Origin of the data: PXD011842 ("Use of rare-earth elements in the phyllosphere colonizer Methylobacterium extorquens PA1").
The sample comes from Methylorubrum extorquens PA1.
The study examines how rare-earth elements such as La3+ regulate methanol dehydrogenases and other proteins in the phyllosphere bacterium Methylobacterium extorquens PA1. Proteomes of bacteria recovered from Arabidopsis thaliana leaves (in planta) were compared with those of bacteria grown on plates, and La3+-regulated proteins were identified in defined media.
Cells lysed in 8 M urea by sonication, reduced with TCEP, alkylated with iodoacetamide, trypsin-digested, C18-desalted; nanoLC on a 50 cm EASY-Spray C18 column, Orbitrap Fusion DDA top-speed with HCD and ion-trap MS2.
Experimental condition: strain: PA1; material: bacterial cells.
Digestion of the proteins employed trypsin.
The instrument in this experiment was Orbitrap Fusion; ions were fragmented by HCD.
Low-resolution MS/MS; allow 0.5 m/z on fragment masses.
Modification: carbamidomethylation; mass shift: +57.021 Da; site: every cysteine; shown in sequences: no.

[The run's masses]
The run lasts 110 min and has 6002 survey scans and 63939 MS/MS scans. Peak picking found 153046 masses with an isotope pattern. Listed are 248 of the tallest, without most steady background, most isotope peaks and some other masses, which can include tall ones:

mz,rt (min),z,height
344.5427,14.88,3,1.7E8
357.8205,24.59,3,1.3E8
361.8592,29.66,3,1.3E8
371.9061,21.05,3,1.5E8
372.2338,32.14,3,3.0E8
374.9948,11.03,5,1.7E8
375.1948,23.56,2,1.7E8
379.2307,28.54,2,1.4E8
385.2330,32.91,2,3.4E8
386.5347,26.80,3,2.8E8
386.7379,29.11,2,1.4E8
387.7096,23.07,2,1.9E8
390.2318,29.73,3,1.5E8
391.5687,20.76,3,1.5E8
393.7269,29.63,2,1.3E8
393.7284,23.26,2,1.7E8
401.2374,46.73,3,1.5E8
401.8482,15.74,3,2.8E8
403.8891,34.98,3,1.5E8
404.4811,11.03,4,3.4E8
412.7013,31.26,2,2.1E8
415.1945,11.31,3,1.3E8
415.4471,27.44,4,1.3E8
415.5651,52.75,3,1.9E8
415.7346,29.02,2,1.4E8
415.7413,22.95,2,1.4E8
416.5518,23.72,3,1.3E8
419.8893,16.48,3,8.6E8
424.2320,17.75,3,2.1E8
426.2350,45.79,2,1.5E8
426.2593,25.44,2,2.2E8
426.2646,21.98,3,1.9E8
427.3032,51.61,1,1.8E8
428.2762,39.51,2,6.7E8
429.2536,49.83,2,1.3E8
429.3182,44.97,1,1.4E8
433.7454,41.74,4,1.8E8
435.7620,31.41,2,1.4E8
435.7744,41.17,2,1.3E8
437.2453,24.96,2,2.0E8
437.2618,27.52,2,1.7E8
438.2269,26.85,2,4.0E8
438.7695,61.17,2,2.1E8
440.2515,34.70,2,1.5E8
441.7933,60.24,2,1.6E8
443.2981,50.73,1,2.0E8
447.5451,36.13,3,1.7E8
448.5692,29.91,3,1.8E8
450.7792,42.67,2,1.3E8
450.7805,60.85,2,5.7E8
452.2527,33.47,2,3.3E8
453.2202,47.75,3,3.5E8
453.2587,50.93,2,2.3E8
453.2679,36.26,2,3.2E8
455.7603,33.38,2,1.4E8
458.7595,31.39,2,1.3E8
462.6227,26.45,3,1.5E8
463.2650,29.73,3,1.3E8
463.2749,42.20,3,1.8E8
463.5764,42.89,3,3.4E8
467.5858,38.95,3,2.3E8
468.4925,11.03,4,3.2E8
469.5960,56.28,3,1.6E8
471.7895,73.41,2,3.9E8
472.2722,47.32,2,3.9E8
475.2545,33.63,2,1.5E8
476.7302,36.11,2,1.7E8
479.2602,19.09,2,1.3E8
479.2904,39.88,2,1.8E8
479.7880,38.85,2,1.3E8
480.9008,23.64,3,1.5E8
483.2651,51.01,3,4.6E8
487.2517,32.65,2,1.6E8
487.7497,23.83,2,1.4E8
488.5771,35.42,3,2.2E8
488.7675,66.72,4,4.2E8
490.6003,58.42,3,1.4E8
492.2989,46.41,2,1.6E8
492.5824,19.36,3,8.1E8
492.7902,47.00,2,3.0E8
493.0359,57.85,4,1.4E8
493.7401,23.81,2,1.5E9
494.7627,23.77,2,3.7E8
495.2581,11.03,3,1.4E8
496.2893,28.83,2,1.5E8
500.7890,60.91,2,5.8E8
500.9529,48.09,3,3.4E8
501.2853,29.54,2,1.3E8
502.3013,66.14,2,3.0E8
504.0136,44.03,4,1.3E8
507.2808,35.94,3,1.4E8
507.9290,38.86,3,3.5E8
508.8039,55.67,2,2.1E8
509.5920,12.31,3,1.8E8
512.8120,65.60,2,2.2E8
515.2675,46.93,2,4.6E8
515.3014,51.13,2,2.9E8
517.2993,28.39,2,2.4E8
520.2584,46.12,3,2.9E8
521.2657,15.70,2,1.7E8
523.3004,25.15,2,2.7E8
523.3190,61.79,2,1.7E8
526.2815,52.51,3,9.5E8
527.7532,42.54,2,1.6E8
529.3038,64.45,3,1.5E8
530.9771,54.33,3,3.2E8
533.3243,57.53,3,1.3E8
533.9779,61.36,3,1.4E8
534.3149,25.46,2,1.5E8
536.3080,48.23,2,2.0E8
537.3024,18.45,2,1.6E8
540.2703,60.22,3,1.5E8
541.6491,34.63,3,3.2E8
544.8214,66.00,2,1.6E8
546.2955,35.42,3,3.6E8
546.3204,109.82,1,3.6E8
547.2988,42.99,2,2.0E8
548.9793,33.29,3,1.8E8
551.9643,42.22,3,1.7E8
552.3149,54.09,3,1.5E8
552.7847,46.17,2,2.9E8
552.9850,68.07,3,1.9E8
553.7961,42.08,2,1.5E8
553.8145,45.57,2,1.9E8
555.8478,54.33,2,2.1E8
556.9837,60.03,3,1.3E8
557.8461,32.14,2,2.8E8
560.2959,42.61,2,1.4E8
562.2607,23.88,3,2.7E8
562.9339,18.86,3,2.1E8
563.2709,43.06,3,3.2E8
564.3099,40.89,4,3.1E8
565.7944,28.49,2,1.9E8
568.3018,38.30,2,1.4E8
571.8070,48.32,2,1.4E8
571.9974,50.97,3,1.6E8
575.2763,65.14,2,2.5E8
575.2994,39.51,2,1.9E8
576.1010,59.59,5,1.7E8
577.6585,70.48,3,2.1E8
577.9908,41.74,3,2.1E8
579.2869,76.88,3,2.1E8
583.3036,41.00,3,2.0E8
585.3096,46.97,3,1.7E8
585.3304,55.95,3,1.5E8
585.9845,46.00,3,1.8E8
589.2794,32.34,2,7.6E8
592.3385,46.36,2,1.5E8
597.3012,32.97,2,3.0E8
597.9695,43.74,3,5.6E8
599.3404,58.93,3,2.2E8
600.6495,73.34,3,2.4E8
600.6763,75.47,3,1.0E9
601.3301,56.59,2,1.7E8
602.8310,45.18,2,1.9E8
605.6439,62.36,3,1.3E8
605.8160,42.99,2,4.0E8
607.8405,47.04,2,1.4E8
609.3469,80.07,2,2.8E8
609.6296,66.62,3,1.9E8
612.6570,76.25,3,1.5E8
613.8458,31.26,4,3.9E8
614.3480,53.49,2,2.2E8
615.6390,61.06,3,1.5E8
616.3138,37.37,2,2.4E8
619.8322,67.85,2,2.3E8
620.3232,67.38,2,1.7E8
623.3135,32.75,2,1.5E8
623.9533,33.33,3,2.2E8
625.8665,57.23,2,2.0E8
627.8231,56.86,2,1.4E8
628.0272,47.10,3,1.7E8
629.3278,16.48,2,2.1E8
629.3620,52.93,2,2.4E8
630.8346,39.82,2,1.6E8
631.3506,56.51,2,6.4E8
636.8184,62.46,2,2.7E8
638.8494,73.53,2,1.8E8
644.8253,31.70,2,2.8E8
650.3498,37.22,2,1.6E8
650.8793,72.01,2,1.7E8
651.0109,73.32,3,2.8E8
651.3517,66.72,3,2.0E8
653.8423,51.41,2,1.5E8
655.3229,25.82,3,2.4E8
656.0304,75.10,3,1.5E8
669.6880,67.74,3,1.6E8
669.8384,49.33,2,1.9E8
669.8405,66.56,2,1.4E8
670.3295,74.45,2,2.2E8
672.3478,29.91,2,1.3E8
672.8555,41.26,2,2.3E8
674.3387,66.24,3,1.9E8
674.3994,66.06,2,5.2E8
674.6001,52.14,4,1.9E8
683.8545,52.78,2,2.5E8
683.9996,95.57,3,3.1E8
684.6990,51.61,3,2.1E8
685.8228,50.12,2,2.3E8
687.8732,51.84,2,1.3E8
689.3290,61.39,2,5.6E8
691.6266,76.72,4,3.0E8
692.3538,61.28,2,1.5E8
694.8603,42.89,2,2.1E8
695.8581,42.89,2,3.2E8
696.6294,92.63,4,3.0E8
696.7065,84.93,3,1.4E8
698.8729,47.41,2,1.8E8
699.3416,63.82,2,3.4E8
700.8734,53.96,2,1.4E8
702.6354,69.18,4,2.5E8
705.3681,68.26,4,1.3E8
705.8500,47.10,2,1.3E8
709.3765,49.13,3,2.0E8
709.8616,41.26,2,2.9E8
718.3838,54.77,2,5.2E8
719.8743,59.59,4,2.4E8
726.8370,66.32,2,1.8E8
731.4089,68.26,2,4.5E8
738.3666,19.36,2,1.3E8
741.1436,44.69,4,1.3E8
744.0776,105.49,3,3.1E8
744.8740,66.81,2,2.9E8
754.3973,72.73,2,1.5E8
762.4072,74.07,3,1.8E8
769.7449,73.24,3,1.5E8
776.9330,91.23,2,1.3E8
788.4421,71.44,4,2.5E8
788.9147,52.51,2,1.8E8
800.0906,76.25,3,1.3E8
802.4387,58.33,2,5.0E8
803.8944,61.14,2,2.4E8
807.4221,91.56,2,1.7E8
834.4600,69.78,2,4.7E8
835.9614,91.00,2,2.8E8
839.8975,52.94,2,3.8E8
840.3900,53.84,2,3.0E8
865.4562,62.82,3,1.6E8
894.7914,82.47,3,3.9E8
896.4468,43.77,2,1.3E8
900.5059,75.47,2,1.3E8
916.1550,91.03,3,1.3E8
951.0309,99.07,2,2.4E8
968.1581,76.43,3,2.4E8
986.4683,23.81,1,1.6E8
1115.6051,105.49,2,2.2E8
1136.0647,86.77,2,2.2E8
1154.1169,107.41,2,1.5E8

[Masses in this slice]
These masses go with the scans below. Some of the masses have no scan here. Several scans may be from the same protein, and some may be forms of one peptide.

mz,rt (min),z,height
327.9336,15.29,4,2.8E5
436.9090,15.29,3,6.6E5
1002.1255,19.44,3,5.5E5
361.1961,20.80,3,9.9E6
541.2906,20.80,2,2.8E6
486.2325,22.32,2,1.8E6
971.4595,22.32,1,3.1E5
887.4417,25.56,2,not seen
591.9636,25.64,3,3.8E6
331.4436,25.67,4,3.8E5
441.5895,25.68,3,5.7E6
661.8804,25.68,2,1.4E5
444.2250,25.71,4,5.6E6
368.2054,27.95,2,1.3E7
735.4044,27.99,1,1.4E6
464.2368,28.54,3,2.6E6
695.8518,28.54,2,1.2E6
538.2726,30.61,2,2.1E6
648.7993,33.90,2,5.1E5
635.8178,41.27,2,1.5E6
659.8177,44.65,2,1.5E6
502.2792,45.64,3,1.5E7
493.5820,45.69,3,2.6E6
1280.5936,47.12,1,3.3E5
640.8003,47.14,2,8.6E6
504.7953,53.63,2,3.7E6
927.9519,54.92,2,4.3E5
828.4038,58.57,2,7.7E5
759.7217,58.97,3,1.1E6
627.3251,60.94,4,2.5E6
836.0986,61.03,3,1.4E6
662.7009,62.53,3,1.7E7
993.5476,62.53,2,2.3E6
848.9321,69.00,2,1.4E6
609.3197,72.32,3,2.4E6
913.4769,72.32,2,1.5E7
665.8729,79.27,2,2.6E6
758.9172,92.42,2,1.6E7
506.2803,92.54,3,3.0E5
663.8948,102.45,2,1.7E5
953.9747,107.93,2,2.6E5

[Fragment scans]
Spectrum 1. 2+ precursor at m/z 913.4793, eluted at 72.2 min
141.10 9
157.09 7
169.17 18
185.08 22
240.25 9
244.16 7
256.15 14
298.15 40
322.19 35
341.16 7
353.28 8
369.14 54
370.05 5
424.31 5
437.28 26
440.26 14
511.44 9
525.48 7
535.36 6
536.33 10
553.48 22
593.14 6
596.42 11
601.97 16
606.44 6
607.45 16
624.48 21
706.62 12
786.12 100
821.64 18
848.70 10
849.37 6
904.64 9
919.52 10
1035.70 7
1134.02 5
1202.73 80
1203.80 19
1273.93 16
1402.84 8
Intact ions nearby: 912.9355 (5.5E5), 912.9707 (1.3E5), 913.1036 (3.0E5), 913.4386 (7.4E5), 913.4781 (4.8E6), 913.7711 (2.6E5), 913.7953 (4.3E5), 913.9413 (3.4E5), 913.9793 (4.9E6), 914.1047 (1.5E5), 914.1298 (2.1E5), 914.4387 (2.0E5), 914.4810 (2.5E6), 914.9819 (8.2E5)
Call: ALAPAEAPADNVVAVDFR, 99%
Fragment annotation: 185.08 -> b(2) | 256.15 -> b(3) | 322.19 -> y(2) | 353.28 -> b(4) | 424.31 -> b(5) | 437.28 -> y(3) | 525.48 -> a(6) | 535.36 -> b(6)-H2O | 536.33 -> y(4) | 553.48 -> b(6) or y(10)²⁺ | 593.14 -> y(11)-H2O²⁺ | 596.42 -> a(7) | 601.97 -> y(11)²⁺ | 606.44 -> b(7)-H2O | 607.45 -> y(5) | 624.48 -> b(7) | 706.62 -> y(6) | 786.12 -> y(15)²⁺ | 821.64 -> y(16)²⁺ | 904.64 -> precursor-H2O²⁺ | 919.52 -> y(8) | 1202.73 -> y(11) | 1203.80 -> y(11) M+1 | 1273.93 -> y(12) | 1402.84 -> y(13)

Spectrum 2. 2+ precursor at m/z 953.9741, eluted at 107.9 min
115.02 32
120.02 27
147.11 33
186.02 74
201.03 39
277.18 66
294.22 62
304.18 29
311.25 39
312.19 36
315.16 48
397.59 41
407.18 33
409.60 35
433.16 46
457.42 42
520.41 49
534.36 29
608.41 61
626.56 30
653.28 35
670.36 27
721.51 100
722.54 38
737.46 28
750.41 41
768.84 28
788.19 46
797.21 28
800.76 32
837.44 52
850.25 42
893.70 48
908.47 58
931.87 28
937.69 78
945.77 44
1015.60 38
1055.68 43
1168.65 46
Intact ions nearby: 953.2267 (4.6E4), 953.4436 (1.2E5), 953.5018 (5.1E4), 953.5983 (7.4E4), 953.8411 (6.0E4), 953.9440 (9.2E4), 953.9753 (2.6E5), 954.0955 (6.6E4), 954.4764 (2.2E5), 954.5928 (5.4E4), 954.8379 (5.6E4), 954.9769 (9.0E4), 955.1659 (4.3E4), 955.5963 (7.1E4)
Call: [Carbamyl]-AAEPLTILFASESGNSEK, 80%; alternatively something else, 20%
Fragment annotation: 115.02 -> b(1) | 120.02 -> imm. F | 147.11 -> y(1) | 186.02 -> b(2) | 315.16 -> b(3) | 534.36 -> y(5) | 608.41 -> b(6)-H2O | 721.51 -> b(7)-H2O | 722.54 -> b(7)-H2O M+1 | 750.41 -> y(7) | 797.21 -> y(15)²⁺ | 837.44 -> y(8) | 908.47 -> y(9) | 1055.68 -> y(10) | 1168.65 -> y(11)

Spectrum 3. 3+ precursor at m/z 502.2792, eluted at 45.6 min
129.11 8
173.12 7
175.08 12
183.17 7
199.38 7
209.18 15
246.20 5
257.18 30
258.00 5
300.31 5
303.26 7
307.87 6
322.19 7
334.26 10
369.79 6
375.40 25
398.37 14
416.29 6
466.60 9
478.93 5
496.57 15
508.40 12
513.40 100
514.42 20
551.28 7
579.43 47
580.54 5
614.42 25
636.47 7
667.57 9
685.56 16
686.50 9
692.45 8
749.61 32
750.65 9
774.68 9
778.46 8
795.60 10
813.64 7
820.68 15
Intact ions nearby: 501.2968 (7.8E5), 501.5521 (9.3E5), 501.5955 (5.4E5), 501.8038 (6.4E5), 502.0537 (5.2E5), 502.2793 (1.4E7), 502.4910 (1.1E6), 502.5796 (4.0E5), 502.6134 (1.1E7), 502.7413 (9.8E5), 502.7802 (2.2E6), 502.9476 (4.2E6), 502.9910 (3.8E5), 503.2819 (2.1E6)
Call: AHLDAALGAATPIQR, 99%
Fragment annotation: 175.08 -> y(1) | 209.18 -> b(2) | 257.18 -> y(4)²⁺ | 303.26 -> y(2) | 307.87 -> y(5)²⁺ | 322.19 -> b(3) | 369.79 -> y(7)-H2O²⁺ | 375.40 -> b(8)²⁺ | 398.37 -> y(3)-H2O or y(8)-H2O²⁺ | 416.29 -> y(3) | 508.40 -> b(5) | 513.40 -> y(4) | 514.42 -> y(4) M+1 | 579.43 -> b(6) | 580.54 -> b(6) M+1 | 614.42 -> y(5) | 667.57 -> y(6)-H2O | 685.56 -> y(6) | 686.50 -> y(6) M+1 | 692.45 -> b(7) | 749.61 -> b(8) | 750.65 -> b(8) M+1 | 813.64 -> y(8) | 820.68 -> b(9)

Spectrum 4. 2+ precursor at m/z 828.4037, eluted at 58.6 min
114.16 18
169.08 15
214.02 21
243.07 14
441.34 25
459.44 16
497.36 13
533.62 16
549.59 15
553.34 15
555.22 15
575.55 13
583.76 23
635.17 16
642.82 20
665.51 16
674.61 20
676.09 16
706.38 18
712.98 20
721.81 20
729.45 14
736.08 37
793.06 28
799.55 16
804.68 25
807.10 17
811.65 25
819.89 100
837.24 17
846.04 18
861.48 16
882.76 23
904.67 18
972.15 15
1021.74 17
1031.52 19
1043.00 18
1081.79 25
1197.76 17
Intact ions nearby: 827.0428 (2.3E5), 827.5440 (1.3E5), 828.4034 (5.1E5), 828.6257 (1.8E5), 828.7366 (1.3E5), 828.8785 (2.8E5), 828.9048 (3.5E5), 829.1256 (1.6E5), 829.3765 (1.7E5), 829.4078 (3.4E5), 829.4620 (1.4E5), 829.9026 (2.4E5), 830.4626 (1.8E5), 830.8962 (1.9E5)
Call: [Carbamyl]-GLSSADAEAHVASLER, 35%; alternatively something else, 65%
Fragment annotation: 441.34 -> b(5)-H2O | 459.44 -> b(5) | 575.55 -> y(5) | 635.17 -> y(12)²⁺ | 674.61 -> y(6) | 811.65 -> y(7) | 819.89 -> precursor-H2O²⁺ | 882.76 -> y(8) | 1081.79 -> b(11) | 1197.76 -> y(11)

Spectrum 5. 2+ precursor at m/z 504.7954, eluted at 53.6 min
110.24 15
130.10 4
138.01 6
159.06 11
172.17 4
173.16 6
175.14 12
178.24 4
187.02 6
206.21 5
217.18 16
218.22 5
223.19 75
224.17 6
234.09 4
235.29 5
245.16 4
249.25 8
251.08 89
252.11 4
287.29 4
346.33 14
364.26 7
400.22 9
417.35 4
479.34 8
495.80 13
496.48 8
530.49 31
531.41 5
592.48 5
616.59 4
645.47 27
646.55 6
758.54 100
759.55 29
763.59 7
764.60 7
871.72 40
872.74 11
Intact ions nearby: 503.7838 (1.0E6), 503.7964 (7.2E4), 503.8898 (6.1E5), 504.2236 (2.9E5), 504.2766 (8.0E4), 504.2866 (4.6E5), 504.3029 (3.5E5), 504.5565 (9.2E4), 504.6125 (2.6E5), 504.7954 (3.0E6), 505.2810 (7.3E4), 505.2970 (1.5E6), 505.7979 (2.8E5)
Call: HLIDLIER, 98%
Fragment annotation: 175.14 -> y(1) | 223.19 -> a(2) | 251.08 -> b(2) | 287.29 -> y(2)-NH3 | 346.33 -> b(3)-H2O | 364.26 -> b(3) | 400.22 -> y(3)-NH3 | 417.35 -> y(3) | 479.34 -> b(4) | 495.80 -> precursor-H2O²⁺ | 530.49 -> y(4) | 531.41 -> y(4) M+1 | 592.48 -> b(5) | 645.47 -> y(5) | 646.55 -> y(5) M+1 | 758.54 -> y(6) | 759.55 -> y(6) M+1 | 871.72 -> y(7) | 872.74 -> y(7) M+1

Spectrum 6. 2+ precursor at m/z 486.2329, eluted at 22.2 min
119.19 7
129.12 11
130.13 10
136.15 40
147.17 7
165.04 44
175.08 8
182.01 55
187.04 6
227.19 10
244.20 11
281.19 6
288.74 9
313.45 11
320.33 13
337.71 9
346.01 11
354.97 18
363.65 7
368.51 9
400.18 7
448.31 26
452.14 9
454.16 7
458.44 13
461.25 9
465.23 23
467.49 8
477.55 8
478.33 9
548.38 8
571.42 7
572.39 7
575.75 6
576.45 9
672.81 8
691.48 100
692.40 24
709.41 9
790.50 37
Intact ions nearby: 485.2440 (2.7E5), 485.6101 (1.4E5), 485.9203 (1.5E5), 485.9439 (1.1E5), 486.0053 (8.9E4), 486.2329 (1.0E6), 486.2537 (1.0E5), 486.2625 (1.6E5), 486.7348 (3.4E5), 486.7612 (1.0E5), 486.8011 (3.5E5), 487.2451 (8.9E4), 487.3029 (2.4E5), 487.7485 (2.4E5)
Call: RYQQDVY, 99%
Fragment annotation: 129.12 -> a(1) | 136.15 -> imm. Y | 182.01 -> y(1) | 281.19 -> y(2) | 288.74 -> b(4)²⁺ | 320.33 -> b(2) | 448.31 -> b(3) | 477.55 -> precursor-H2O²⁺ | 548.38 -> a(4) | 576.45 -> b(4) | 691.48 -> b(5) | 692.40 -> b(5) M+1 | 790.50 -> b(6)

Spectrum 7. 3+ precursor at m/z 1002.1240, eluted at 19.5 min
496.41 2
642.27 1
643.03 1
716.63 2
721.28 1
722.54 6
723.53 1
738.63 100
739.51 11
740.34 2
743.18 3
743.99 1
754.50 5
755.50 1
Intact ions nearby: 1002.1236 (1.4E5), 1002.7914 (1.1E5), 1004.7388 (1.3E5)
Call: WSAPVVAEICVGMEVTSYESAEIDTFN, 60%; alternatively something else, 40%
Fragment annotation: 738.63 -> y(6) | 739.51 -> y(6) M+1

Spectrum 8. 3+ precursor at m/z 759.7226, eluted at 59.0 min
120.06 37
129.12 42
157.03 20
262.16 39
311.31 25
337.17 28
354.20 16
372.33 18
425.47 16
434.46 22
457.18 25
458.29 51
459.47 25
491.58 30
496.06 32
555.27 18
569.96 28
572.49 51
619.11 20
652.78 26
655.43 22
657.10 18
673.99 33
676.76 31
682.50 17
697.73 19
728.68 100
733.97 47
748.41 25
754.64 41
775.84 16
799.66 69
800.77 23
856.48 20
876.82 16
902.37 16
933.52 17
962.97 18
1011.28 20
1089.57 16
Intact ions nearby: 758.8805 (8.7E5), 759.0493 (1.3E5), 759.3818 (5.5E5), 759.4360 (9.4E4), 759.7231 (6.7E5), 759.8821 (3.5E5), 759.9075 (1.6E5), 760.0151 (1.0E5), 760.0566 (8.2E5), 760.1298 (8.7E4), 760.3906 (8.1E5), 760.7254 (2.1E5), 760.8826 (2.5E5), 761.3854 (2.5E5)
Call: GVSKPVSFDATFNQAGVNPVDK, 99%
Fragment annotation: 120.06 -> imm. F | 129.12 -> a(2) or y(1)-H2O | 157.03 -> b(2) | 262.16 -> y(2) | 354.20 -> b(4)-H2O | 372.33 -> b(4) | 458.29 -> y(4) | 572.49 -> y(5) | 619.11 -> b(12)²⁺ | 655.43 -> b(7) | 728.68 -> y(7) | 775.84 -> b(15)²⁺ | 799.66 -> y(8) | 800.77 -> y(8) M+1 | 1089.57 -> b(11)

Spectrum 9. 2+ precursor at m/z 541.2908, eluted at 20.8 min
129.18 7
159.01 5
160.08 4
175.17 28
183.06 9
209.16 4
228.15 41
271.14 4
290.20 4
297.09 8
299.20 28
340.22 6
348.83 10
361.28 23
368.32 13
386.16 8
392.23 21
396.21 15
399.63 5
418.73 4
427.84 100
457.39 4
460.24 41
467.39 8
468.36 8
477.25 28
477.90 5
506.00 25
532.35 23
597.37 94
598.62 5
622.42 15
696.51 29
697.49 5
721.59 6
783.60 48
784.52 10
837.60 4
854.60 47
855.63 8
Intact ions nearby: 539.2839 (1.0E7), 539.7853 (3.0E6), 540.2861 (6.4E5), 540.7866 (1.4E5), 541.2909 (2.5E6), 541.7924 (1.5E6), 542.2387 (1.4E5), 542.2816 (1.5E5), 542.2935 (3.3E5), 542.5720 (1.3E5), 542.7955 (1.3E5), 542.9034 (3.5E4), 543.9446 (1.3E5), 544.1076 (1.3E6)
Call: AGVASVHVADR, 99%
Fragment annotation: 129.18 -> b(2) | 175.17 -> y(1) | 228.15 -> b(3) | 271.14 -> a(4) | 290.20 -> y(2) | 299.20 -> b(4) | 348.83 -> y(6)²⁺ | 361.28 -> y(3) | 368.32 -> b(5)-H2O | 386.16 -> b(5) | 392.23 -> y(7)²⁺ | 427.84 -> y(8)²⁺ | 457.39 -> a(6) | 460.24 -> y(4) | 467.39 -> b(6)-H2O | 477.25 -> y(9)²⁺ | 506.00 -> y(10)²⁺ | 532.35 -> precursor-H2O²⁺ | 597.37 -> y(5) | 622.42 -> b(7) | 696.51 -> y(6) | 697.49 -> y(6) M+1 | 721.59 -> b(8) | 783.60 -> y(7) | 784.52 -> y(7) M+1 | 837.60 -> y(8)-NH3 | 854.60 -> y(8) | 855.63 -> y(8) M+1

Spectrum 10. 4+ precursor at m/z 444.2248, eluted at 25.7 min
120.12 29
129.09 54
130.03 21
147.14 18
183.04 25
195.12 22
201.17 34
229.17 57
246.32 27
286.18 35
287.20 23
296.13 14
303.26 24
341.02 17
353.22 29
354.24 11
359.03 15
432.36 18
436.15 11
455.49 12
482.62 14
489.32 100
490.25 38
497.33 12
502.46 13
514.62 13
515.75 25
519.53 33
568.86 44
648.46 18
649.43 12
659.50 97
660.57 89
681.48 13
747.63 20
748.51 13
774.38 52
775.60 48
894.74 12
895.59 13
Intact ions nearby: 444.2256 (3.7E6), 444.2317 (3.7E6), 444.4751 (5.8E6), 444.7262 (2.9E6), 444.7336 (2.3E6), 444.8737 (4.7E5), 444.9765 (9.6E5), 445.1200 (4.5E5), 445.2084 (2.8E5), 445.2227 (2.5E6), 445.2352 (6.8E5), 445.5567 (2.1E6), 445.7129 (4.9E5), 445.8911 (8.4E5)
Call: ATGHADAQKFVESGEVK, 99%
Fragment annotation: 120.12 -> imm. F | 129.09 -> y(1)-H2O | 147.14 -> y(1) | 246.32 -> y(2) | 432.36 -> y(4) | 502.46 -> y(5)-NH3 | 514.62 -> b(10)²⁺ | 519.53 -> y(5) | 648.46 -> y(6) | 747.63 -> y(7) | 894.74 -> y(8)

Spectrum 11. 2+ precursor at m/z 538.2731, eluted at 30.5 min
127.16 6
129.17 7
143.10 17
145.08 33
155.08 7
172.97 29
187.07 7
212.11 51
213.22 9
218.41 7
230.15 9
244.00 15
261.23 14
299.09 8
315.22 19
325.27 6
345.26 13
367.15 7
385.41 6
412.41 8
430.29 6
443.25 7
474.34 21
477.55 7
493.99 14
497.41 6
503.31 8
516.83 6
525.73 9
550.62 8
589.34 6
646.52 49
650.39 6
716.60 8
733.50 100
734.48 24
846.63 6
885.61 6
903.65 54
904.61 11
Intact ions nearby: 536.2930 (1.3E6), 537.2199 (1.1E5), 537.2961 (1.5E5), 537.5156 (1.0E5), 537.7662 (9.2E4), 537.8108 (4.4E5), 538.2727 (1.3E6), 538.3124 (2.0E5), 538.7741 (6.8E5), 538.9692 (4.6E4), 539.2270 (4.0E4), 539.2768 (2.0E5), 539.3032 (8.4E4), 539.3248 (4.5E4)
Call: ATGLSGDEGLR, 99%
Fragment annotation: 145.08 -> a(2) | 155.08 -> b(2)-H2O | 172.97 -> b(2) | 212.11 -> b(3)-H2O | 230.15 -> b(3) | 315.22 -> a(4) | 325.27 -> b(4)-H2O | 345.26 -> y(3) | 367.15 -> y(7)²⁺ | 412.41 -> b(5)-H2O | 430.29 -> b(5) | 474.34 -> y(4) | 493.99 -> y(10)-H2O²⁺ | 589.34 -> y(5) | 646.52 -> y(6) | 733.50 -> y(7) | 734.48 -> y(7) M+1 | 846.63 -> y(8) | 885.61 -> y(9)-H2O | 903.65 -> y(9) | 904.61 -> y(9) M+1

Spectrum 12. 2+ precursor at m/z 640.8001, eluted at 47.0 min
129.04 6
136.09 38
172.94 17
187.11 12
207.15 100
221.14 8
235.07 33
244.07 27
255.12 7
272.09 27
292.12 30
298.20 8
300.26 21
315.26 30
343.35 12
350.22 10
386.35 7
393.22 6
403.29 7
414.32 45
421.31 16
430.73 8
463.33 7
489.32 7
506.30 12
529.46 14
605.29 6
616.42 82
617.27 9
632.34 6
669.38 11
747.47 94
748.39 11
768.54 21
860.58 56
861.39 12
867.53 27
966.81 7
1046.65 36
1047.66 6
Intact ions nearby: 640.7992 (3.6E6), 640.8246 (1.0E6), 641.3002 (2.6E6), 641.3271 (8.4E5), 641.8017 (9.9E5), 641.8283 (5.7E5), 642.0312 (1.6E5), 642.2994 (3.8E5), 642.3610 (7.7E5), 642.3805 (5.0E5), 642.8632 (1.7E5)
Call: AYGELMSDAAPR, 99%
Fragment annotation: 136.09 -> imm. Y | 207.15 -> a(2) | 235.07 -> b(2) | 255.12 -> y(2)-NH3 | 292.12 -> b(3) | 343.35 -> y(3) | 393.22 -> a(4) | 403.29 -> b(4)-H2O | 414.32 -> y(4) | 421.31 -> b(4) | 430.73 -> y(8)²⁺ | 506.30 -> a(5) | 529.46 -> y(5) | 605.29 -> y(11)²⁺ | 616.42 -> y(6) | 617.27 -> y(6) M+1 | 747.47 -> y(7) | 748.39 -> y(7) M+1 | 860.58 -> y(8) | 861.39 -> y(8) M+1 | 867.53 -> b(8) | 1046.65 -> y(10) | 1047.66 -> y(10) M+1

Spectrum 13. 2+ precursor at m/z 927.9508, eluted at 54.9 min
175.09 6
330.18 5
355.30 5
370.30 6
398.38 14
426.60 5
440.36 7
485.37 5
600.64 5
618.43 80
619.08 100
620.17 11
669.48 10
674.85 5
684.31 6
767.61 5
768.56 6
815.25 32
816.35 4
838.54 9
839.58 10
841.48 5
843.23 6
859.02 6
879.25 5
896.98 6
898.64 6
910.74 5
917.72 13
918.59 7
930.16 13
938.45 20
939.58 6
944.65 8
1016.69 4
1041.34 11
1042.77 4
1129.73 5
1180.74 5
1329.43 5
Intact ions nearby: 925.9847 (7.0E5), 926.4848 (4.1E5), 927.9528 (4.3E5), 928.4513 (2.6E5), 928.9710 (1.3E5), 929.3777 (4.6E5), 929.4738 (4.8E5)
Call: unassigned

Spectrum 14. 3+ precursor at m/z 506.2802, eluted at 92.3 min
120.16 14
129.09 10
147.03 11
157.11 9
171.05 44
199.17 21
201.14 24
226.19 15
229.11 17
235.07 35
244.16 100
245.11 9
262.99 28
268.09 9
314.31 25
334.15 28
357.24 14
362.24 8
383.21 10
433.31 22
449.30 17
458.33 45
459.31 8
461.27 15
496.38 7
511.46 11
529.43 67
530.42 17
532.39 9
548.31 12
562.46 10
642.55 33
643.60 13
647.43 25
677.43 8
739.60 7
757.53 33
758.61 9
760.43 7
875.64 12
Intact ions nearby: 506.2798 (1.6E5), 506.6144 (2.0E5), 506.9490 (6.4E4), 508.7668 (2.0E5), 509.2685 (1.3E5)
Call: VVDFADLDLATLPK, 99%
Fragment annotation: 120.16 -> imm. F | 129.09 -> y(1)-H2O | 147.03 -> y(1) | 171.05 -> a(2) | 199.17 -> b(2) | 226.19 -> y(2)-H2O | 244.16 -> y(2) | 314.31 -> b(3) | 357.24 -> y(3) | 433.31 -> a(4) | 458.33 -> y(4) | 459.31 -> y(4) M+1 | 461.27 -> b(4) | 511.46 -> y(5)-H2O | 529.43 -> y(5) | 532.39 -> b(5) | 642.55 -> y(6) | 643.60 -> y(6) M+1 | 647.43 -> b(6) | 739.60 -> y(7)-H2O | 757.53 -> y(7) | 758.61 -> y(7) M+1 | 760.43 -> b(7) | 875.64 -> b(8)

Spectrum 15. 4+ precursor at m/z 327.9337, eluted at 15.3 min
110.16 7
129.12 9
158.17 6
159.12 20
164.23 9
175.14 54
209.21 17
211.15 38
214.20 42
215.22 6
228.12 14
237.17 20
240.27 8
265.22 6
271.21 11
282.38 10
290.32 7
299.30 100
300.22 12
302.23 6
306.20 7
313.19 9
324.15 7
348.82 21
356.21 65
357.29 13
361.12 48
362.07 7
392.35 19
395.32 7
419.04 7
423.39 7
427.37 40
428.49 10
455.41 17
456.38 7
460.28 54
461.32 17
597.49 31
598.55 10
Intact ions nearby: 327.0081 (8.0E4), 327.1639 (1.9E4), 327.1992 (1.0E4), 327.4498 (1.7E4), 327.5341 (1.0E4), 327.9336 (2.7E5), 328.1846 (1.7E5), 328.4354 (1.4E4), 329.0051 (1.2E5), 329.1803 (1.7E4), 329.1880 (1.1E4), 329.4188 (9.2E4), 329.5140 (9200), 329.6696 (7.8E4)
Against scan 9, the neutral mass is about 227.14 Da heavier. Recurring here: that scan's y(1), y(3), y(4), y(5), y(6)²⁺ and y(7)²⁺. Shifted by that mass: scan 9's b(2) to 356.21 (b(4) here), b(3) to 455.41 (b(5) here).
Call: ARAGVASVHVADR, 99%
Fragment annotation: 110.16 -> imm. H | 158.17 -> y(1)-NH3 | 175.14 -> y(1) | 211.15 -> b(2)-NH3 | 228.12 -> b(2) | 271.21 -> a(3) | 299.30 -> b(3) | 348.82 -> y(6)²⁺ | 356.21 -> b(4) | 357.29 -> b(4) M+1 | 361.12 -> y(3) | 362.07 -> y(3) M+1 | 392.35 -> y(7)²⁺ | 455.41 -> b(5) | 456.38 -> b(5) M+1 | 460.28 -> y(4) | 461.32 -> y(4) M+1 | 597.49 -> y(5) | 598.55 -> y(5) M+1

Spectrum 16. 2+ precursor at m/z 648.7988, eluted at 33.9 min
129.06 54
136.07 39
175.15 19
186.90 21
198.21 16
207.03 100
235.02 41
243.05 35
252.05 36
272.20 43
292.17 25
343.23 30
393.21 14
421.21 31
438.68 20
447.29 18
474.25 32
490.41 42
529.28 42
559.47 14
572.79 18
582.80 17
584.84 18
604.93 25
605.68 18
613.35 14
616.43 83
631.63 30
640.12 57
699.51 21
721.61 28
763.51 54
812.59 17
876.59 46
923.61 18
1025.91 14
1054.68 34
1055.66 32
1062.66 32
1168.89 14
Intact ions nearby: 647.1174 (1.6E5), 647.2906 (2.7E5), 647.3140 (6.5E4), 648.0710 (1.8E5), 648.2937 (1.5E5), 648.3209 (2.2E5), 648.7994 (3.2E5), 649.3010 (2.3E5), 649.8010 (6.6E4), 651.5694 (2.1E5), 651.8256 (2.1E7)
Against scan 12, the neutral mass is about 16.00 Da heavier. Recurring here: that scan's b(2), b(3), b(4), y(3), y(5) and y(6). Shifted by that mass, divided by the ion's charge: that scan's y(7) to 763.51, y(8) to 876.59, y(8)²⁺ to 438.68, y(10) to 1062.66, y(11)²⁺ to 613.35.
Call: AYGELM[Oxidation]SDAAPR, 99%
Fragment annotation: 136.07 -> imm. Y | 175.15 -> y(1) | 207.03 -> a(2) | 235.02 -> b(2) | 272.20 -> y(2) | 292.17 -> b(3) | 343.23 -> y(3) | 393.21 -> a(4) | 421.21 -> b(4) | 438.68 -> y(8)²⁺ | 529.28 -> y(5) | 613.35 -> y(11)²⁺ | 616.43 -> y(6) | 640.12 -> precursor-H2O²⁺ | 763.51 -> y(7) | 876.59 -> y(8) | 1062.66 -> y(10)

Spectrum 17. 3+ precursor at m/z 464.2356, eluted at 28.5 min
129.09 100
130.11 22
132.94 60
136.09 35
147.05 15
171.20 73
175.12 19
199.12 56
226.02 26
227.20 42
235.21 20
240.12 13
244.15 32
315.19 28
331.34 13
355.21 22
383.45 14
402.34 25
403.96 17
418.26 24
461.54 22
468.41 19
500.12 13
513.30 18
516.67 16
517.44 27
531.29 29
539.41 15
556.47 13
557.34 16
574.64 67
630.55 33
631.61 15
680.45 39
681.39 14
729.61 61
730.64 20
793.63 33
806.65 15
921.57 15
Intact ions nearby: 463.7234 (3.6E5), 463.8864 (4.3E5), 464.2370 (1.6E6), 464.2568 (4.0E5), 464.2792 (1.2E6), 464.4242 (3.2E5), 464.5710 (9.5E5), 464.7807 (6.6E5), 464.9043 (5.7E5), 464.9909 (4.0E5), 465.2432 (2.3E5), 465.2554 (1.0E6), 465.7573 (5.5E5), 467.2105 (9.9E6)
Call: DQPEKIYVQDR, 99%
Fragment annotation: 136.09 -> imm. Y | 175.12 -> y(1) | 244.15 -> b(2) | 383.45 -> y(9)³⁺ | 418.26 -> y(3) | 461.54 -> y(7)²⁺ | 517.44 -> y(4) | 574.64 -> y(9)²⁺ | 680.45 -> y(5) | 681.39 -> y(5) M+1 | 793.63 -> y(6) | 921.57 -> y(7)

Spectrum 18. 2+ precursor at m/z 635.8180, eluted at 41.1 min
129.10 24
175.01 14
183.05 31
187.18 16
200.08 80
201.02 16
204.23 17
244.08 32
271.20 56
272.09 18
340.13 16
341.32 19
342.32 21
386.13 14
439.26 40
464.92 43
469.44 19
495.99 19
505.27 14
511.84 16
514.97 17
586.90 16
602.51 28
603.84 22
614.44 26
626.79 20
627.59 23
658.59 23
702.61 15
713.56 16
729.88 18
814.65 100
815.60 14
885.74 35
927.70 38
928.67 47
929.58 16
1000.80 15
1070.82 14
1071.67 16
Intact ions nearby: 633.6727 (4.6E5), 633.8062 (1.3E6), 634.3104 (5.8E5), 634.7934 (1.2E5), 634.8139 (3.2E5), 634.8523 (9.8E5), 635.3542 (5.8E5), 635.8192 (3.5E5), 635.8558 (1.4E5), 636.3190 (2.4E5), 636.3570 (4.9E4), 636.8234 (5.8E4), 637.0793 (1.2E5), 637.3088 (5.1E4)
Call: AGEGAAPDLDAVGK, 90%
Fragment annotation: 129.10 -> b(2) | 187.18 -> y(2)-NH3 | 204.23 -> y(2) | 386.13 -> b(5) | 439.26 -> b(6)-H2O | 602.51 -> y(6) | 626.79 -> precursor-H2O²⁺ | 814.65 -> y(8) | 815.60 -> y(8) M+1 | 885.74 -> y(9)

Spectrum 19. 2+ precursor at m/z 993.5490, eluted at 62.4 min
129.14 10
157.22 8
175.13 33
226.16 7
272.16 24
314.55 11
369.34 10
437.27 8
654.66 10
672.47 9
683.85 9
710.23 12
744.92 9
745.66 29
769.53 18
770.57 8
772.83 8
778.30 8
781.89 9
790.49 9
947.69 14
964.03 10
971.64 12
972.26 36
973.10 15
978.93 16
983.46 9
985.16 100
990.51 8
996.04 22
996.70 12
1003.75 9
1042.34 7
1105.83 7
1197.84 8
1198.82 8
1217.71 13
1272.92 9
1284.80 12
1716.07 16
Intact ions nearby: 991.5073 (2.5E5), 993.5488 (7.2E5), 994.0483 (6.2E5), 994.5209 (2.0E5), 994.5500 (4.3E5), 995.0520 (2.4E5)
Call: ALLAERDITTLSPTTVER, 90%
Fragment annotation: 175.13 -> y(1) | 369.34 -> b(4) | 654.66 -> b(6) | 744.92 -> y(13)²⁺ | 769.53 -> b(7) | 770.57 -> b(7) M+1 | 1003.75 -> y(9) | 1197.84 -> b(11) | 1198.82 -> b(11) M+1 | 1217.71 -> y(11) | 1284.80 -> b(12)

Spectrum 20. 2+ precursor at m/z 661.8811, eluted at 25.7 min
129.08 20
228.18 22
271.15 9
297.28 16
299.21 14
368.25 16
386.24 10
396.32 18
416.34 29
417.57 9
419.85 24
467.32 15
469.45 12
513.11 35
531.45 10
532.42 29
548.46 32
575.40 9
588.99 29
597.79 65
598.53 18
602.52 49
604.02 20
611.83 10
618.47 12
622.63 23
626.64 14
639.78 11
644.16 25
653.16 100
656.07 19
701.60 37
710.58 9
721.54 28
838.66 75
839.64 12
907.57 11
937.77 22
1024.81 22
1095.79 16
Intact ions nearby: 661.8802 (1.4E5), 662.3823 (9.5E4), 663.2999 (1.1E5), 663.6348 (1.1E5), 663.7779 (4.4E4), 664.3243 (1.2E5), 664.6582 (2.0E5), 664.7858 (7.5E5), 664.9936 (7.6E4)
Compared with scan 9, this peptide measures about 241.18 Da heavier. The peaks in common include that scan's b(2), b(3), b(4), b(5), b(7) and b(8). Moved by the same mass: that scan's y(1) to 416.34 (y(3) here), y(2) to 531.45 (y(4) here), y(3) to 602.52 (y(5) here), y(4) to 701.60 (y(6) here), y(5) to 838.66 (y(7) here).
Call: AGVASVHVADRIK, 99%
Fragment annotation: 129.08 -> b(2) | 228.18 -> b(3) | 299.21 -> b(4) | 368.25 -> b(5)-H2O | 386.24 -> b(5) | 416.34 -> y(3) | 419.85 -> y(7)²⁺ | 467.32 -> b(6)-H2O | 469.45 -> y(8)²⁺ | 513.11 -> y(9)²⁺ | 531.45 -> y(4) | 532.42 -> b(11)²⁺ | 548.46 -> y(10)²⁺ | 588.99 -> b(12)²⁺ or y(11)-H2O²⁺ | 597.79 -> y(11)²⁺ | 602.52 -> y(5) | 622.63 -> b(7) | 626.64 -> y(12)²⁺ | 653.16 -> precursor-H2O²⁺ | 701.60 -> y(6) | 721.54 -> b(8) | 838.66 -> y(7) | 839.64 -> y(7) M+1 | 907.57 -> b(10) | 937.77 -> y(8) | 1024.81 -> y(9) | 1095.79 -> y(10)

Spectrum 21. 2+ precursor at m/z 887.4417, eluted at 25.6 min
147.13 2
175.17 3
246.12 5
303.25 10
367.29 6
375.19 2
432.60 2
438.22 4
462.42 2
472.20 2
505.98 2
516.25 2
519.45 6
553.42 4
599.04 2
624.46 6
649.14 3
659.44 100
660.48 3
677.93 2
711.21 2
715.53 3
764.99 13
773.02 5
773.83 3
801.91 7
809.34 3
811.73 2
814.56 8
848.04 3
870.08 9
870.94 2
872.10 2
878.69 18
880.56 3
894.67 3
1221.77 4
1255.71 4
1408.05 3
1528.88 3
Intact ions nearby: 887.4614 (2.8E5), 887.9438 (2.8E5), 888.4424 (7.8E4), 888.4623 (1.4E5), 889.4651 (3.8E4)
The same neutral mass as scan 10, at another charge and at about the same time. The peaks in common include scan 10's y(1), y(2), y(5) and y(8).
Call: ATGHADAQKFVESGEVK, 99%
Fragment annotation: 147.13 -> y(1) | 246.12 -> y(2) | 367.29 -> b(4) | 375.19 -> y(3) | 438.22 -> b(5) | 519.45 -> y(5) | 553.42 -> b(6) | 624.46 -> b(7) | 764.99 -> b(15)²⁺ | 773.02 -> y(14)²⁺ | 814.56 -> b(16)²⁺ | 878.69 -> precursor-H2O²⁺ | 880.56 -> b(9) | 894.67 -> y(8) | 1221.77 -> y(11) | 1255.71 -> b(12) | 1528.88 -> b(15)

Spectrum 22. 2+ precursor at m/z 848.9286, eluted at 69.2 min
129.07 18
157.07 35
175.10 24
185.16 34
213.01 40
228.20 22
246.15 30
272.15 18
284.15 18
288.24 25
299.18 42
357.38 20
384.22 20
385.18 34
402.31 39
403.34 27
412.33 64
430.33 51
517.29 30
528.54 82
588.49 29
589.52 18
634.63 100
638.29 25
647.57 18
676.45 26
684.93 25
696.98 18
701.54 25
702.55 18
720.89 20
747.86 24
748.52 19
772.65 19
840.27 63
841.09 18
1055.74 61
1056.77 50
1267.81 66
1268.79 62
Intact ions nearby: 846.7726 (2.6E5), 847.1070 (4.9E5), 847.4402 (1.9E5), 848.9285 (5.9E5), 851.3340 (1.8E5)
Call: ALSGTPDPDAALANLDR, 99%
Fragment annotation: 157.07 -> a(2) or y(1)-H2O | 175.10 -> y(1) | 185.16 -> b(2) | 272.15 -> b(3) or y(2)-H2O | 402.31 -> a(5) | 412.33 -> b(5)-H2O | 430.33 -> b(5) | 517.29 -> y(4) | 528.54 -> y(10)²⁺ | 588.49 -> y(5) | 634.63 -> y(12)²⁺ | 684.93 -> y(13)²⁺ | 701.54 -> y(6) | 772.65 -> y(7) | 840.27 -> precursor-H2O²⁺ | 1055.74 -> y(10) | 1056.77 -> y(10) M+1 | 1267.81 -> y(12) | 1268.79 -> y(12) M+1

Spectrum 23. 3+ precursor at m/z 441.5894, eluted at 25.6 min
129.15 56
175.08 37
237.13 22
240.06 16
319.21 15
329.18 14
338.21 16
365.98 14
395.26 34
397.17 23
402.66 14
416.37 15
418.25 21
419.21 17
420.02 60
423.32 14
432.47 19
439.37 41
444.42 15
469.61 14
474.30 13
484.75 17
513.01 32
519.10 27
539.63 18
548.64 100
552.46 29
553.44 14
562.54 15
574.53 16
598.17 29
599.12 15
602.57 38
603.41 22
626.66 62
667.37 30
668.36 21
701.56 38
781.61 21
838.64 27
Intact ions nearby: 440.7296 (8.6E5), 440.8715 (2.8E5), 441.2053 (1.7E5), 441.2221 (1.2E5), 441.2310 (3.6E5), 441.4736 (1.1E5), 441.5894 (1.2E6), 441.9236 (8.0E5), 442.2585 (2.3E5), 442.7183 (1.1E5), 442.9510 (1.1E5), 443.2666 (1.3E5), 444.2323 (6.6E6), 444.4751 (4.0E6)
The same neutral mass as scan 20, in a different charge state and at about the same time. Recurring here: scan 20's y(6), y(7), y(7)²⁺, y(8)²⁺, y(9)²⁺, y(10)²⁺, y(11)²⁺ and y(12)²⁺.
Call: AGVASVHVADRIK, 99%
Fragment annotation: 129.15 -> b(2) | 397.17 -> b(9)²⁺ | 416.37 -> y(3) | 418.25 -> y(12)³⁺ | 420.02 -> y(7)²⁺ | 469.61 -> y(8)²⁺ | 513.01 -> y(9)²⁺ | 548.64 -> y(10)²⁺ | 598.17 -> y(11)²⁺ | 602.57 -> y(5) | 626.66 -> y(12)²⁺ | 701.56 -> y(6) | 838.64 -> y(7)

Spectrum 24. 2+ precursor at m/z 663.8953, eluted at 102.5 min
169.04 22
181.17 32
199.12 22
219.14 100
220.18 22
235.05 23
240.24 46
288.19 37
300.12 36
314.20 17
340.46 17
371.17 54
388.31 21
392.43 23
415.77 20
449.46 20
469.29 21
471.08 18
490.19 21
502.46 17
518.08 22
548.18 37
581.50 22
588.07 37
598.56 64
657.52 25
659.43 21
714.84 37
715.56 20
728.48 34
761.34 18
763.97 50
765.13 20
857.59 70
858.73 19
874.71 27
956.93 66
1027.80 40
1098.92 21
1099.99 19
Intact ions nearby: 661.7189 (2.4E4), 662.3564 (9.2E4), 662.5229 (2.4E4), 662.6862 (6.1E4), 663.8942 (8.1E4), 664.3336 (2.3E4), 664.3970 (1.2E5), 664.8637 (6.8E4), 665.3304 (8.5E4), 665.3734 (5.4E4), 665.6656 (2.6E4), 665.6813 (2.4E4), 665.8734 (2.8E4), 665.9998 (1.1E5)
Call: MPAAVELLTILR, 99%
Fragment annotation: 288.19 -> y(2) | 300.12 -> b(3) | 371.17 -> b(4) | 502.46 -> y(4) | 598.56 -> y(11)²⁺ | 728.48 -> y(6) | 857.59 -> y(7) | 858.73 -> y(7) M+1 | 1027.80 -> y(9)

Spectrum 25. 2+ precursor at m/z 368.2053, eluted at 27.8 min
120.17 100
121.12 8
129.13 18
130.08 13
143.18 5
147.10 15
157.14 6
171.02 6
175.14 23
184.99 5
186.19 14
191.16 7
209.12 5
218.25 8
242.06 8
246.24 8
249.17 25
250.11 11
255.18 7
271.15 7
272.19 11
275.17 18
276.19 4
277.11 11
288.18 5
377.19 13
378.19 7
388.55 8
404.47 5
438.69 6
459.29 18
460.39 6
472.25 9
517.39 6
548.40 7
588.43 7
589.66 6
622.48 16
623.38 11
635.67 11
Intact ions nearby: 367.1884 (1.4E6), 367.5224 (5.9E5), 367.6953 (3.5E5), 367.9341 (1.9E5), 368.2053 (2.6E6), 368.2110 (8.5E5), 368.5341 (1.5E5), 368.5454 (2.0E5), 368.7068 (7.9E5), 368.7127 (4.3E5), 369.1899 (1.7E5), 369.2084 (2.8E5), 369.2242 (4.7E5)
Call: FEALGAK, 90%
Fragment annotation: 129.13 -> y(1)-H2O | 147.10 -> y(1) | 218.25 -> y(2) | 249.17 -> a(2) | 275.17 -> y(3) | 277.11 -> b(2) | 459.29 -> y(5) | 460.39 -> y(5) M+1 | 588.43 -> y(6)

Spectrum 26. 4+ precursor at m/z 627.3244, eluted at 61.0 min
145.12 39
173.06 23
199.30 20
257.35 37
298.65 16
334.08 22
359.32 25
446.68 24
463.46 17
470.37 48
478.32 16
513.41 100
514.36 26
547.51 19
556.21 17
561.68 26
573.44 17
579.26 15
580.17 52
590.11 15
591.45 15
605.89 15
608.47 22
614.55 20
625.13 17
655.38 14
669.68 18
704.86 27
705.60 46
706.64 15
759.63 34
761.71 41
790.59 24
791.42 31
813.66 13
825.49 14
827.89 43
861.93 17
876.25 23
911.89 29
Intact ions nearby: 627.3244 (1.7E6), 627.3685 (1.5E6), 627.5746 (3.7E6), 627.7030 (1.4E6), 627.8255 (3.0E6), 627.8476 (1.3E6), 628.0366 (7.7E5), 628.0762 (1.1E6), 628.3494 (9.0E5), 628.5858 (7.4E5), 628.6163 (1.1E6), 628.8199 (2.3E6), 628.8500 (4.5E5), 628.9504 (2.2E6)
Compared with scan 3, this peptide measures about 1001.45 Da heavier. Recurring here: scan 3's y(4), y(4)²⁺, y(5) and y(8). Shifted by that mass, divided by the ion's charge: that scan's b(8)²⁺ to 876.25 (b(17)²⁺ here).
Call: TAPFGDQERAHLDAALGAATPIQR, 90%
Fragment annotation: 145.12 -> a(2) | 173.06 -> b(2) | 257.35 -> y(4)²⁺ | 513.41 -> y(4) | 514.36 -> y(4) M+1 | 605.89 -> b(11)²⁺ | 614.55 -> y(5) | 813.66 -> y(8) | 876.25 -> b(17)²⁺ | 911.89 -> b(18)²⁺

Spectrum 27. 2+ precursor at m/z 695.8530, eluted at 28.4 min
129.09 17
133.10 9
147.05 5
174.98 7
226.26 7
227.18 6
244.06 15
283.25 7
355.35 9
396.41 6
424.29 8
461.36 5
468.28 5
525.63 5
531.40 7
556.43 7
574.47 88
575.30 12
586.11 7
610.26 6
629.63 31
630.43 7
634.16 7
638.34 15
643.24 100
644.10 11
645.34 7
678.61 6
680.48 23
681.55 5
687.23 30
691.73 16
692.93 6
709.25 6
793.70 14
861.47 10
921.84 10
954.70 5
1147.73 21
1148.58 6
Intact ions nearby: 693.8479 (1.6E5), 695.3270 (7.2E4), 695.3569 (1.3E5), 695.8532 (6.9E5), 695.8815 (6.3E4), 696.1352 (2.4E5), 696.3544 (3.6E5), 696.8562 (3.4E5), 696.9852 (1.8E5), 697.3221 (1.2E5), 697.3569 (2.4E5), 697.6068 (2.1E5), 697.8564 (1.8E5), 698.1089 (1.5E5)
The same neutral mass as scan 17, at another charge and at about the same time. The peaks in common include scan 17's b(2), y(5), y(6), y(7), y(7)²⁺ and y(9)²⁺.
Call: DQPEKIYVQDR, 99%
Fragment annotation: 226.26 -> b(2)-H2O | 244.06 -> b(2) | 461.36 -> y(7)²⁺ | 574.47 -> y(9)²⁺ | 629.63 -> y(10)-H2O²⁺ | 638.34 -> y(10)²⁺ | 680.48 -> y(5) | 681.55 -> y(5) M+1 | 687.23 -> precursor-H2O²⁺ | 793.70 -> y(6) | 921.84 -> y(7) | 1147.73 -> y(9) | 1148.58 -> y(9) M+1

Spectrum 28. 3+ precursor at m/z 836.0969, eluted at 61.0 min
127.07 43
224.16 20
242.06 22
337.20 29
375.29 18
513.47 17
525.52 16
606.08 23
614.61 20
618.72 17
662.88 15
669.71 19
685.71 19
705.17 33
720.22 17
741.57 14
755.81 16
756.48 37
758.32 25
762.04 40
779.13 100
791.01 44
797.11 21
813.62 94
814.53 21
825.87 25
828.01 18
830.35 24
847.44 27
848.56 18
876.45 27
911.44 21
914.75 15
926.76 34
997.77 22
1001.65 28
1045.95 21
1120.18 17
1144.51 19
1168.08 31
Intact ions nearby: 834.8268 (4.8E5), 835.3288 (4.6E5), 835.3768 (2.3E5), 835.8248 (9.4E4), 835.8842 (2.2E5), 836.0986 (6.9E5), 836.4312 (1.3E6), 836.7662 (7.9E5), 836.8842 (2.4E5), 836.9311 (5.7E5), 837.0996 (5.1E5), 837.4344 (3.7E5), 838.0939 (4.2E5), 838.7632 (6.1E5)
Same neutral mass as scan 26, at another charge and at about the same time. The peaks in common include scan 26's b(11)²⁺, b(18)²⁺, y(4), y(5) and y(8).
Call: TAPFGDQERAHLDAALGAATPIQR, 90%
Fragment annotation: 513.47 -> y(4) | 606.08 -> b(11)²⁺ | 614.61 -> y(5) | 685.71 -> y(6) | 720.22 -> b(13)²⁺ | 755.81 -> b(14)²⁺ | 756.48 -> y(7) | 779.13 -> y(22)³⁺ | 791.01 -> b(15)²⁺ | 813.62 -> y(8) | 814.53 -> y(8) M+1 | 830.35 -> precursor-H2O³⁺ | 847.44 -> b(16)²⁺ | 911.44 -> b(18)²⁺ | 926.76 -> y(9) | 997.77 -> y(10) or b(20)²⁺ | 1045.95 -> y(20)²⁺ | 1168.08 -> y(22)²⁺

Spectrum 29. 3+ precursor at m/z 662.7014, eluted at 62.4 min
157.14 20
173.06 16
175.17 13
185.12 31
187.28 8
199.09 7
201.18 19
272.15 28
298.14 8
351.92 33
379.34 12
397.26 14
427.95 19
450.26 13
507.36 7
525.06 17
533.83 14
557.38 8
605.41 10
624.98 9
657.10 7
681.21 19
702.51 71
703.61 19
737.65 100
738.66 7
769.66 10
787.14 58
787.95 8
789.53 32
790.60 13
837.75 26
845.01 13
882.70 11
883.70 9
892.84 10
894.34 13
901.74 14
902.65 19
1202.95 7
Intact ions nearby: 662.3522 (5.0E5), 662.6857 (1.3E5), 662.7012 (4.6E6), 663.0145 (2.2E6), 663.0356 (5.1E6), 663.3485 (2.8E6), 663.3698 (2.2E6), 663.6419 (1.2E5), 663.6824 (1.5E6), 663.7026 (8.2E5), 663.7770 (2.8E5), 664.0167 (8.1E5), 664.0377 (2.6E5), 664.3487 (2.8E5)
Call: ALLAERDITTLSPTTVER, 99%
Fragment annotation: 157.14 -> a(2) or y(1)-H2O | 175.17 -> y(1) | 185.12 -> b(2) | 351.92 -> y(6)²⁺ | 533.83 -> b(10)-H2O²⁺ | 605.41 -> y(5) | 657.10 -> precursor-H2O³⁺ | 702.51 -> y(6) | 703.61 -> y(6) M+1 | 769.66 -> b(7) | 789.53 -> y(7) | 790.60 -> y(7) M+1 | 845.01 -> y(15)²⁺ | 882.70 -> b(8) | 901.74 -> y(16)²⁺ | 902.65 -> y(8)

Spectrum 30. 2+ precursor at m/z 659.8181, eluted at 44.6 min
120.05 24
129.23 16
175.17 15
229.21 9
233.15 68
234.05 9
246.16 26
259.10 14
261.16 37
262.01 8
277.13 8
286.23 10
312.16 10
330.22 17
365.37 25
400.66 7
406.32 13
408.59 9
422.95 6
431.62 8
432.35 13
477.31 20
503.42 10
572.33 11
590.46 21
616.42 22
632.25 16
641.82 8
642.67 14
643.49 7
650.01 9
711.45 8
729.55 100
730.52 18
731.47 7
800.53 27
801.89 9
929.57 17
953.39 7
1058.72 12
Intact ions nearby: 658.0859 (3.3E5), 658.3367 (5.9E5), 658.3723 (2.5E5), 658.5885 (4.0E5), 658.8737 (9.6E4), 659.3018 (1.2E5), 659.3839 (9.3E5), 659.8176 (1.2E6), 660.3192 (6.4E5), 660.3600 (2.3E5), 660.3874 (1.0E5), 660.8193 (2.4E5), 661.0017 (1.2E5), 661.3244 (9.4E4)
Call: LFEEAPEAADAR, 99%
Fragment annotation: 120.05 -> imm. F | 175.17 -> y(1) | 229.21 -> y(2)-NH3 | 233.15 -> a(2) | 246.16 -> y(2) | 261.16 -> b(2) | 365.37 -> y(7)²⁺ | 400.66 -> y(8)²⁺ | 432.35 -> y(4) | 503.42 -> y(5) | 572.33 -> b(5)-H2O | 590.46 -> b(5) | 632.25 -> y(6) | 711.45 -> y(7)-H2O | 729.55 -> y(7) | 730.52 -> y(7) M+1 | 800.53 -> y(8) | 929.57 -> y(9) | 1058.72 -> y(10)

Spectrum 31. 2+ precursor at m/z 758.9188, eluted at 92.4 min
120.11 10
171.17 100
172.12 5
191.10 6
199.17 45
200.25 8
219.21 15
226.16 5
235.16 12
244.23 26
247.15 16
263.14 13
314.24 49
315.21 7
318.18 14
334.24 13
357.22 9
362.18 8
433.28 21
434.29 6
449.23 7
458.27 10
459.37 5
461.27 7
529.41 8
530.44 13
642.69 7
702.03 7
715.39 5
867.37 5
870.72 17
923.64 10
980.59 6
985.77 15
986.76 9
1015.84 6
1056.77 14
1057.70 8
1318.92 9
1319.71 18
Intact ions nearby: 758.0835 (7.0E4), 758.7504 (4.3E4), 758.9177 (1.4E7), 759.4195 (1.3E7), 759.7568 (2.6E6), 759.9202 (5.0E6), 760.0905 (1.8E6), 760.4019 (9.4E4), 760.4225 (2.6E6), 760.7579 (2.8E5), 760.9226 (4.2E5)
Same neutral mass as scan 14, in a different charge state and at about the same time. Recurring here: that scan's b(2), b(3), b(4), y(2), y(3), y(4), y(5) and y(6).
Call: VVDFADLDLATLPK, 99%
Fragment annotation: 120.11 -> imm. F | 171.17 -> a(2) | 199.17 -> b(2) | 226.16 -> y(2)-H2O | 244.23 -> y(2) | 314.24 -> b(3) | 357.22 -> y(3) | 433.28 -> a(4) | 458.27 -> y(4) | 461.27 -> b(4) | 529.41 -> y(5) | 642.69 -> y(6) | 870.72 -> y(8) | 985.77 -> y(9) | 986.76 -> y(9) M+1 | 1056.77 -> y(10) | 1057.70 -> y(10) M+1 | 1318.92 -> y(12)

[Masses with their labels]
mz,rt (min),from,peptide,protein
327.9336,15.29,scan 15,ARAGVASVHVADR,cysJ
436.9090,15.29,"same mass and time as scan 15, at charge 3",ARAGVASVHVADR,cysJ
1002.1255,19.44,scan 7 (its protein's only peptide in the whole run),WSAPVVAEICVGMEVTSYESAEIDTFN (uncertain),"pqqA, if the peptide is right (rests on one peptide)"
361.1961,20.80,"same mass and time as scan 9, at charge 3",AGVASVHVADR,cysJ
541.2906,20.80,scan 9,AGVASVHVADR,cysJ
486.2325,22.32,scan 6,RYQQDVY,cysJ
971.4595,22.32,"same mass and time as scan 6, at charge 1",RYQQDVY,cysJ
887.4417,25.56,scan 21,ATGHADAQKFVESGEVK,cysJ
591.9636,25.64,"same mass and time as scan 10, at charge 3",ATGHADAQKFVESGEVK,cysJ
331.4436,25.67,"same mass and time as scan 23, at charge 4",AGVASVHVADRIK,cysJ
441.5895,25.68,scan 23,AGVASVHVADRIK,cysJ
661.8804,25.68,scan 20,AGVASVHVADRIK,cysJ
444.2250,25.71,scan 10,ATGHADAQKFVESGEVK,cysJ
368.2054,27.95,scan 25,FEALGAK,cysJ
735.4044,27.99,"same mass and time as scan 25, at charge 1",FEALGAK,cysJ
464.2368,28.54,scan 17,DQPEKIYVQDR,cysJ
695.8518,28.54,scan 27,DQPEKIYVQDR,cysJ
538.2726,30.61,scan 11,ATGLSGDEGLR,cysJ
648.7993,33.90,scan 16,AYGELM[Oxidation]SDAAPR,cysJ
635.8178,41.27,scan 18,AGEGAAPDLDAVGK,a variant or close relative of glnE
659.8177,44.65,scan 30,LFEEAPEAADAR,glnE
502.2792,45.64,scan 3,AHLDAALGAATPIQR,cysJ
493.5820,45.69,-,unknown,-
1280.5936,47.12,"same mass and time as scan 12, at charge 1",AYGELMSDAAPR,cysJ
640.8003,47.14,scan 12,AYGELMSDAAPR,cysJ
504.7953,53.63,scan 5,HLIDLIER,cysJ
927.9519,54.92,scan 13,unknown,-
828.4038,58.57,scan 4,[Carbamyl]-GLSSADAEAHVASLER (only a guess),"cysJ, if the peptide is right"
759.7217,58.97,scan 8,GVSKPVSFDATFNQAGVNPVDK,YceI family protein (A0AAX3WHC0)
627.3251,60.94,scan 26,TAPFGDQERAHLDAALGAATPIQR,cysJ
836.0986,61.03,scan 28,TAPFGDQERAHLDAALGAATPIQR,cysJ
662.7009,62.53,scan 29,ALLAERDITTLSPTTVER,cysJ
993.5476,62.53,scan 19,ALLAERDITTLSPTTVER,cysJ
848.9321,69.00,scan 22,ALSGTPDPDAALANLDR,glnE
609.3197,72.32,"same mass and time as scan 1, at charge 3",ALAPAEAPADNVVAVDFR,cysJ
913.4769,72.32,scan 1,ALAPAEAPADNVVAVDFR,cysJ
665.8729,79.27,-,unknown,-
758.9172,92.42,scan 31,VVDFADLDLATLPK,cysJ
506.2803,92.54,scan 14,VVDFADLDLATLPK,cysJ
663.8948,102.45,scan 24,MPAAVELLTILR,glnE
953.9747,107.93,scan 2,[Carbamyl]-AAEPLTILFASESGNSEK (uncertain),"cysJ, if the peptide is right"

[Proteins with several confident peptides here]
- Scans 1, 3, 5, 6, 9, 10, 11, 12, 14, 15, 16, 17, 19, 20, 21, 23, 25, 26, 27, 28, 29 and 31: 15 peptides of Sulfite reductase [NADPH] flavoprotein alpha-component (cysJ, A0A2N9ASB8, Methylorubrum extorquens). These scans cover residues 14-37, 102-115, 138-149, 179-185, 211-228, 299-309, 311-328, 332-348, 355-362, 412-426, 517-527 and 589-595 of its 595 residues. Scans 2 and 4 may belong here too.
- Scans 18, 22, 24 and 30: 4 peptides of Bifunctional glutamine synthetase adenylyltransferase/adenylyl-removing enzyme (glnE, B7KZ36, Methylorubrum extorquens) or of its close relatives.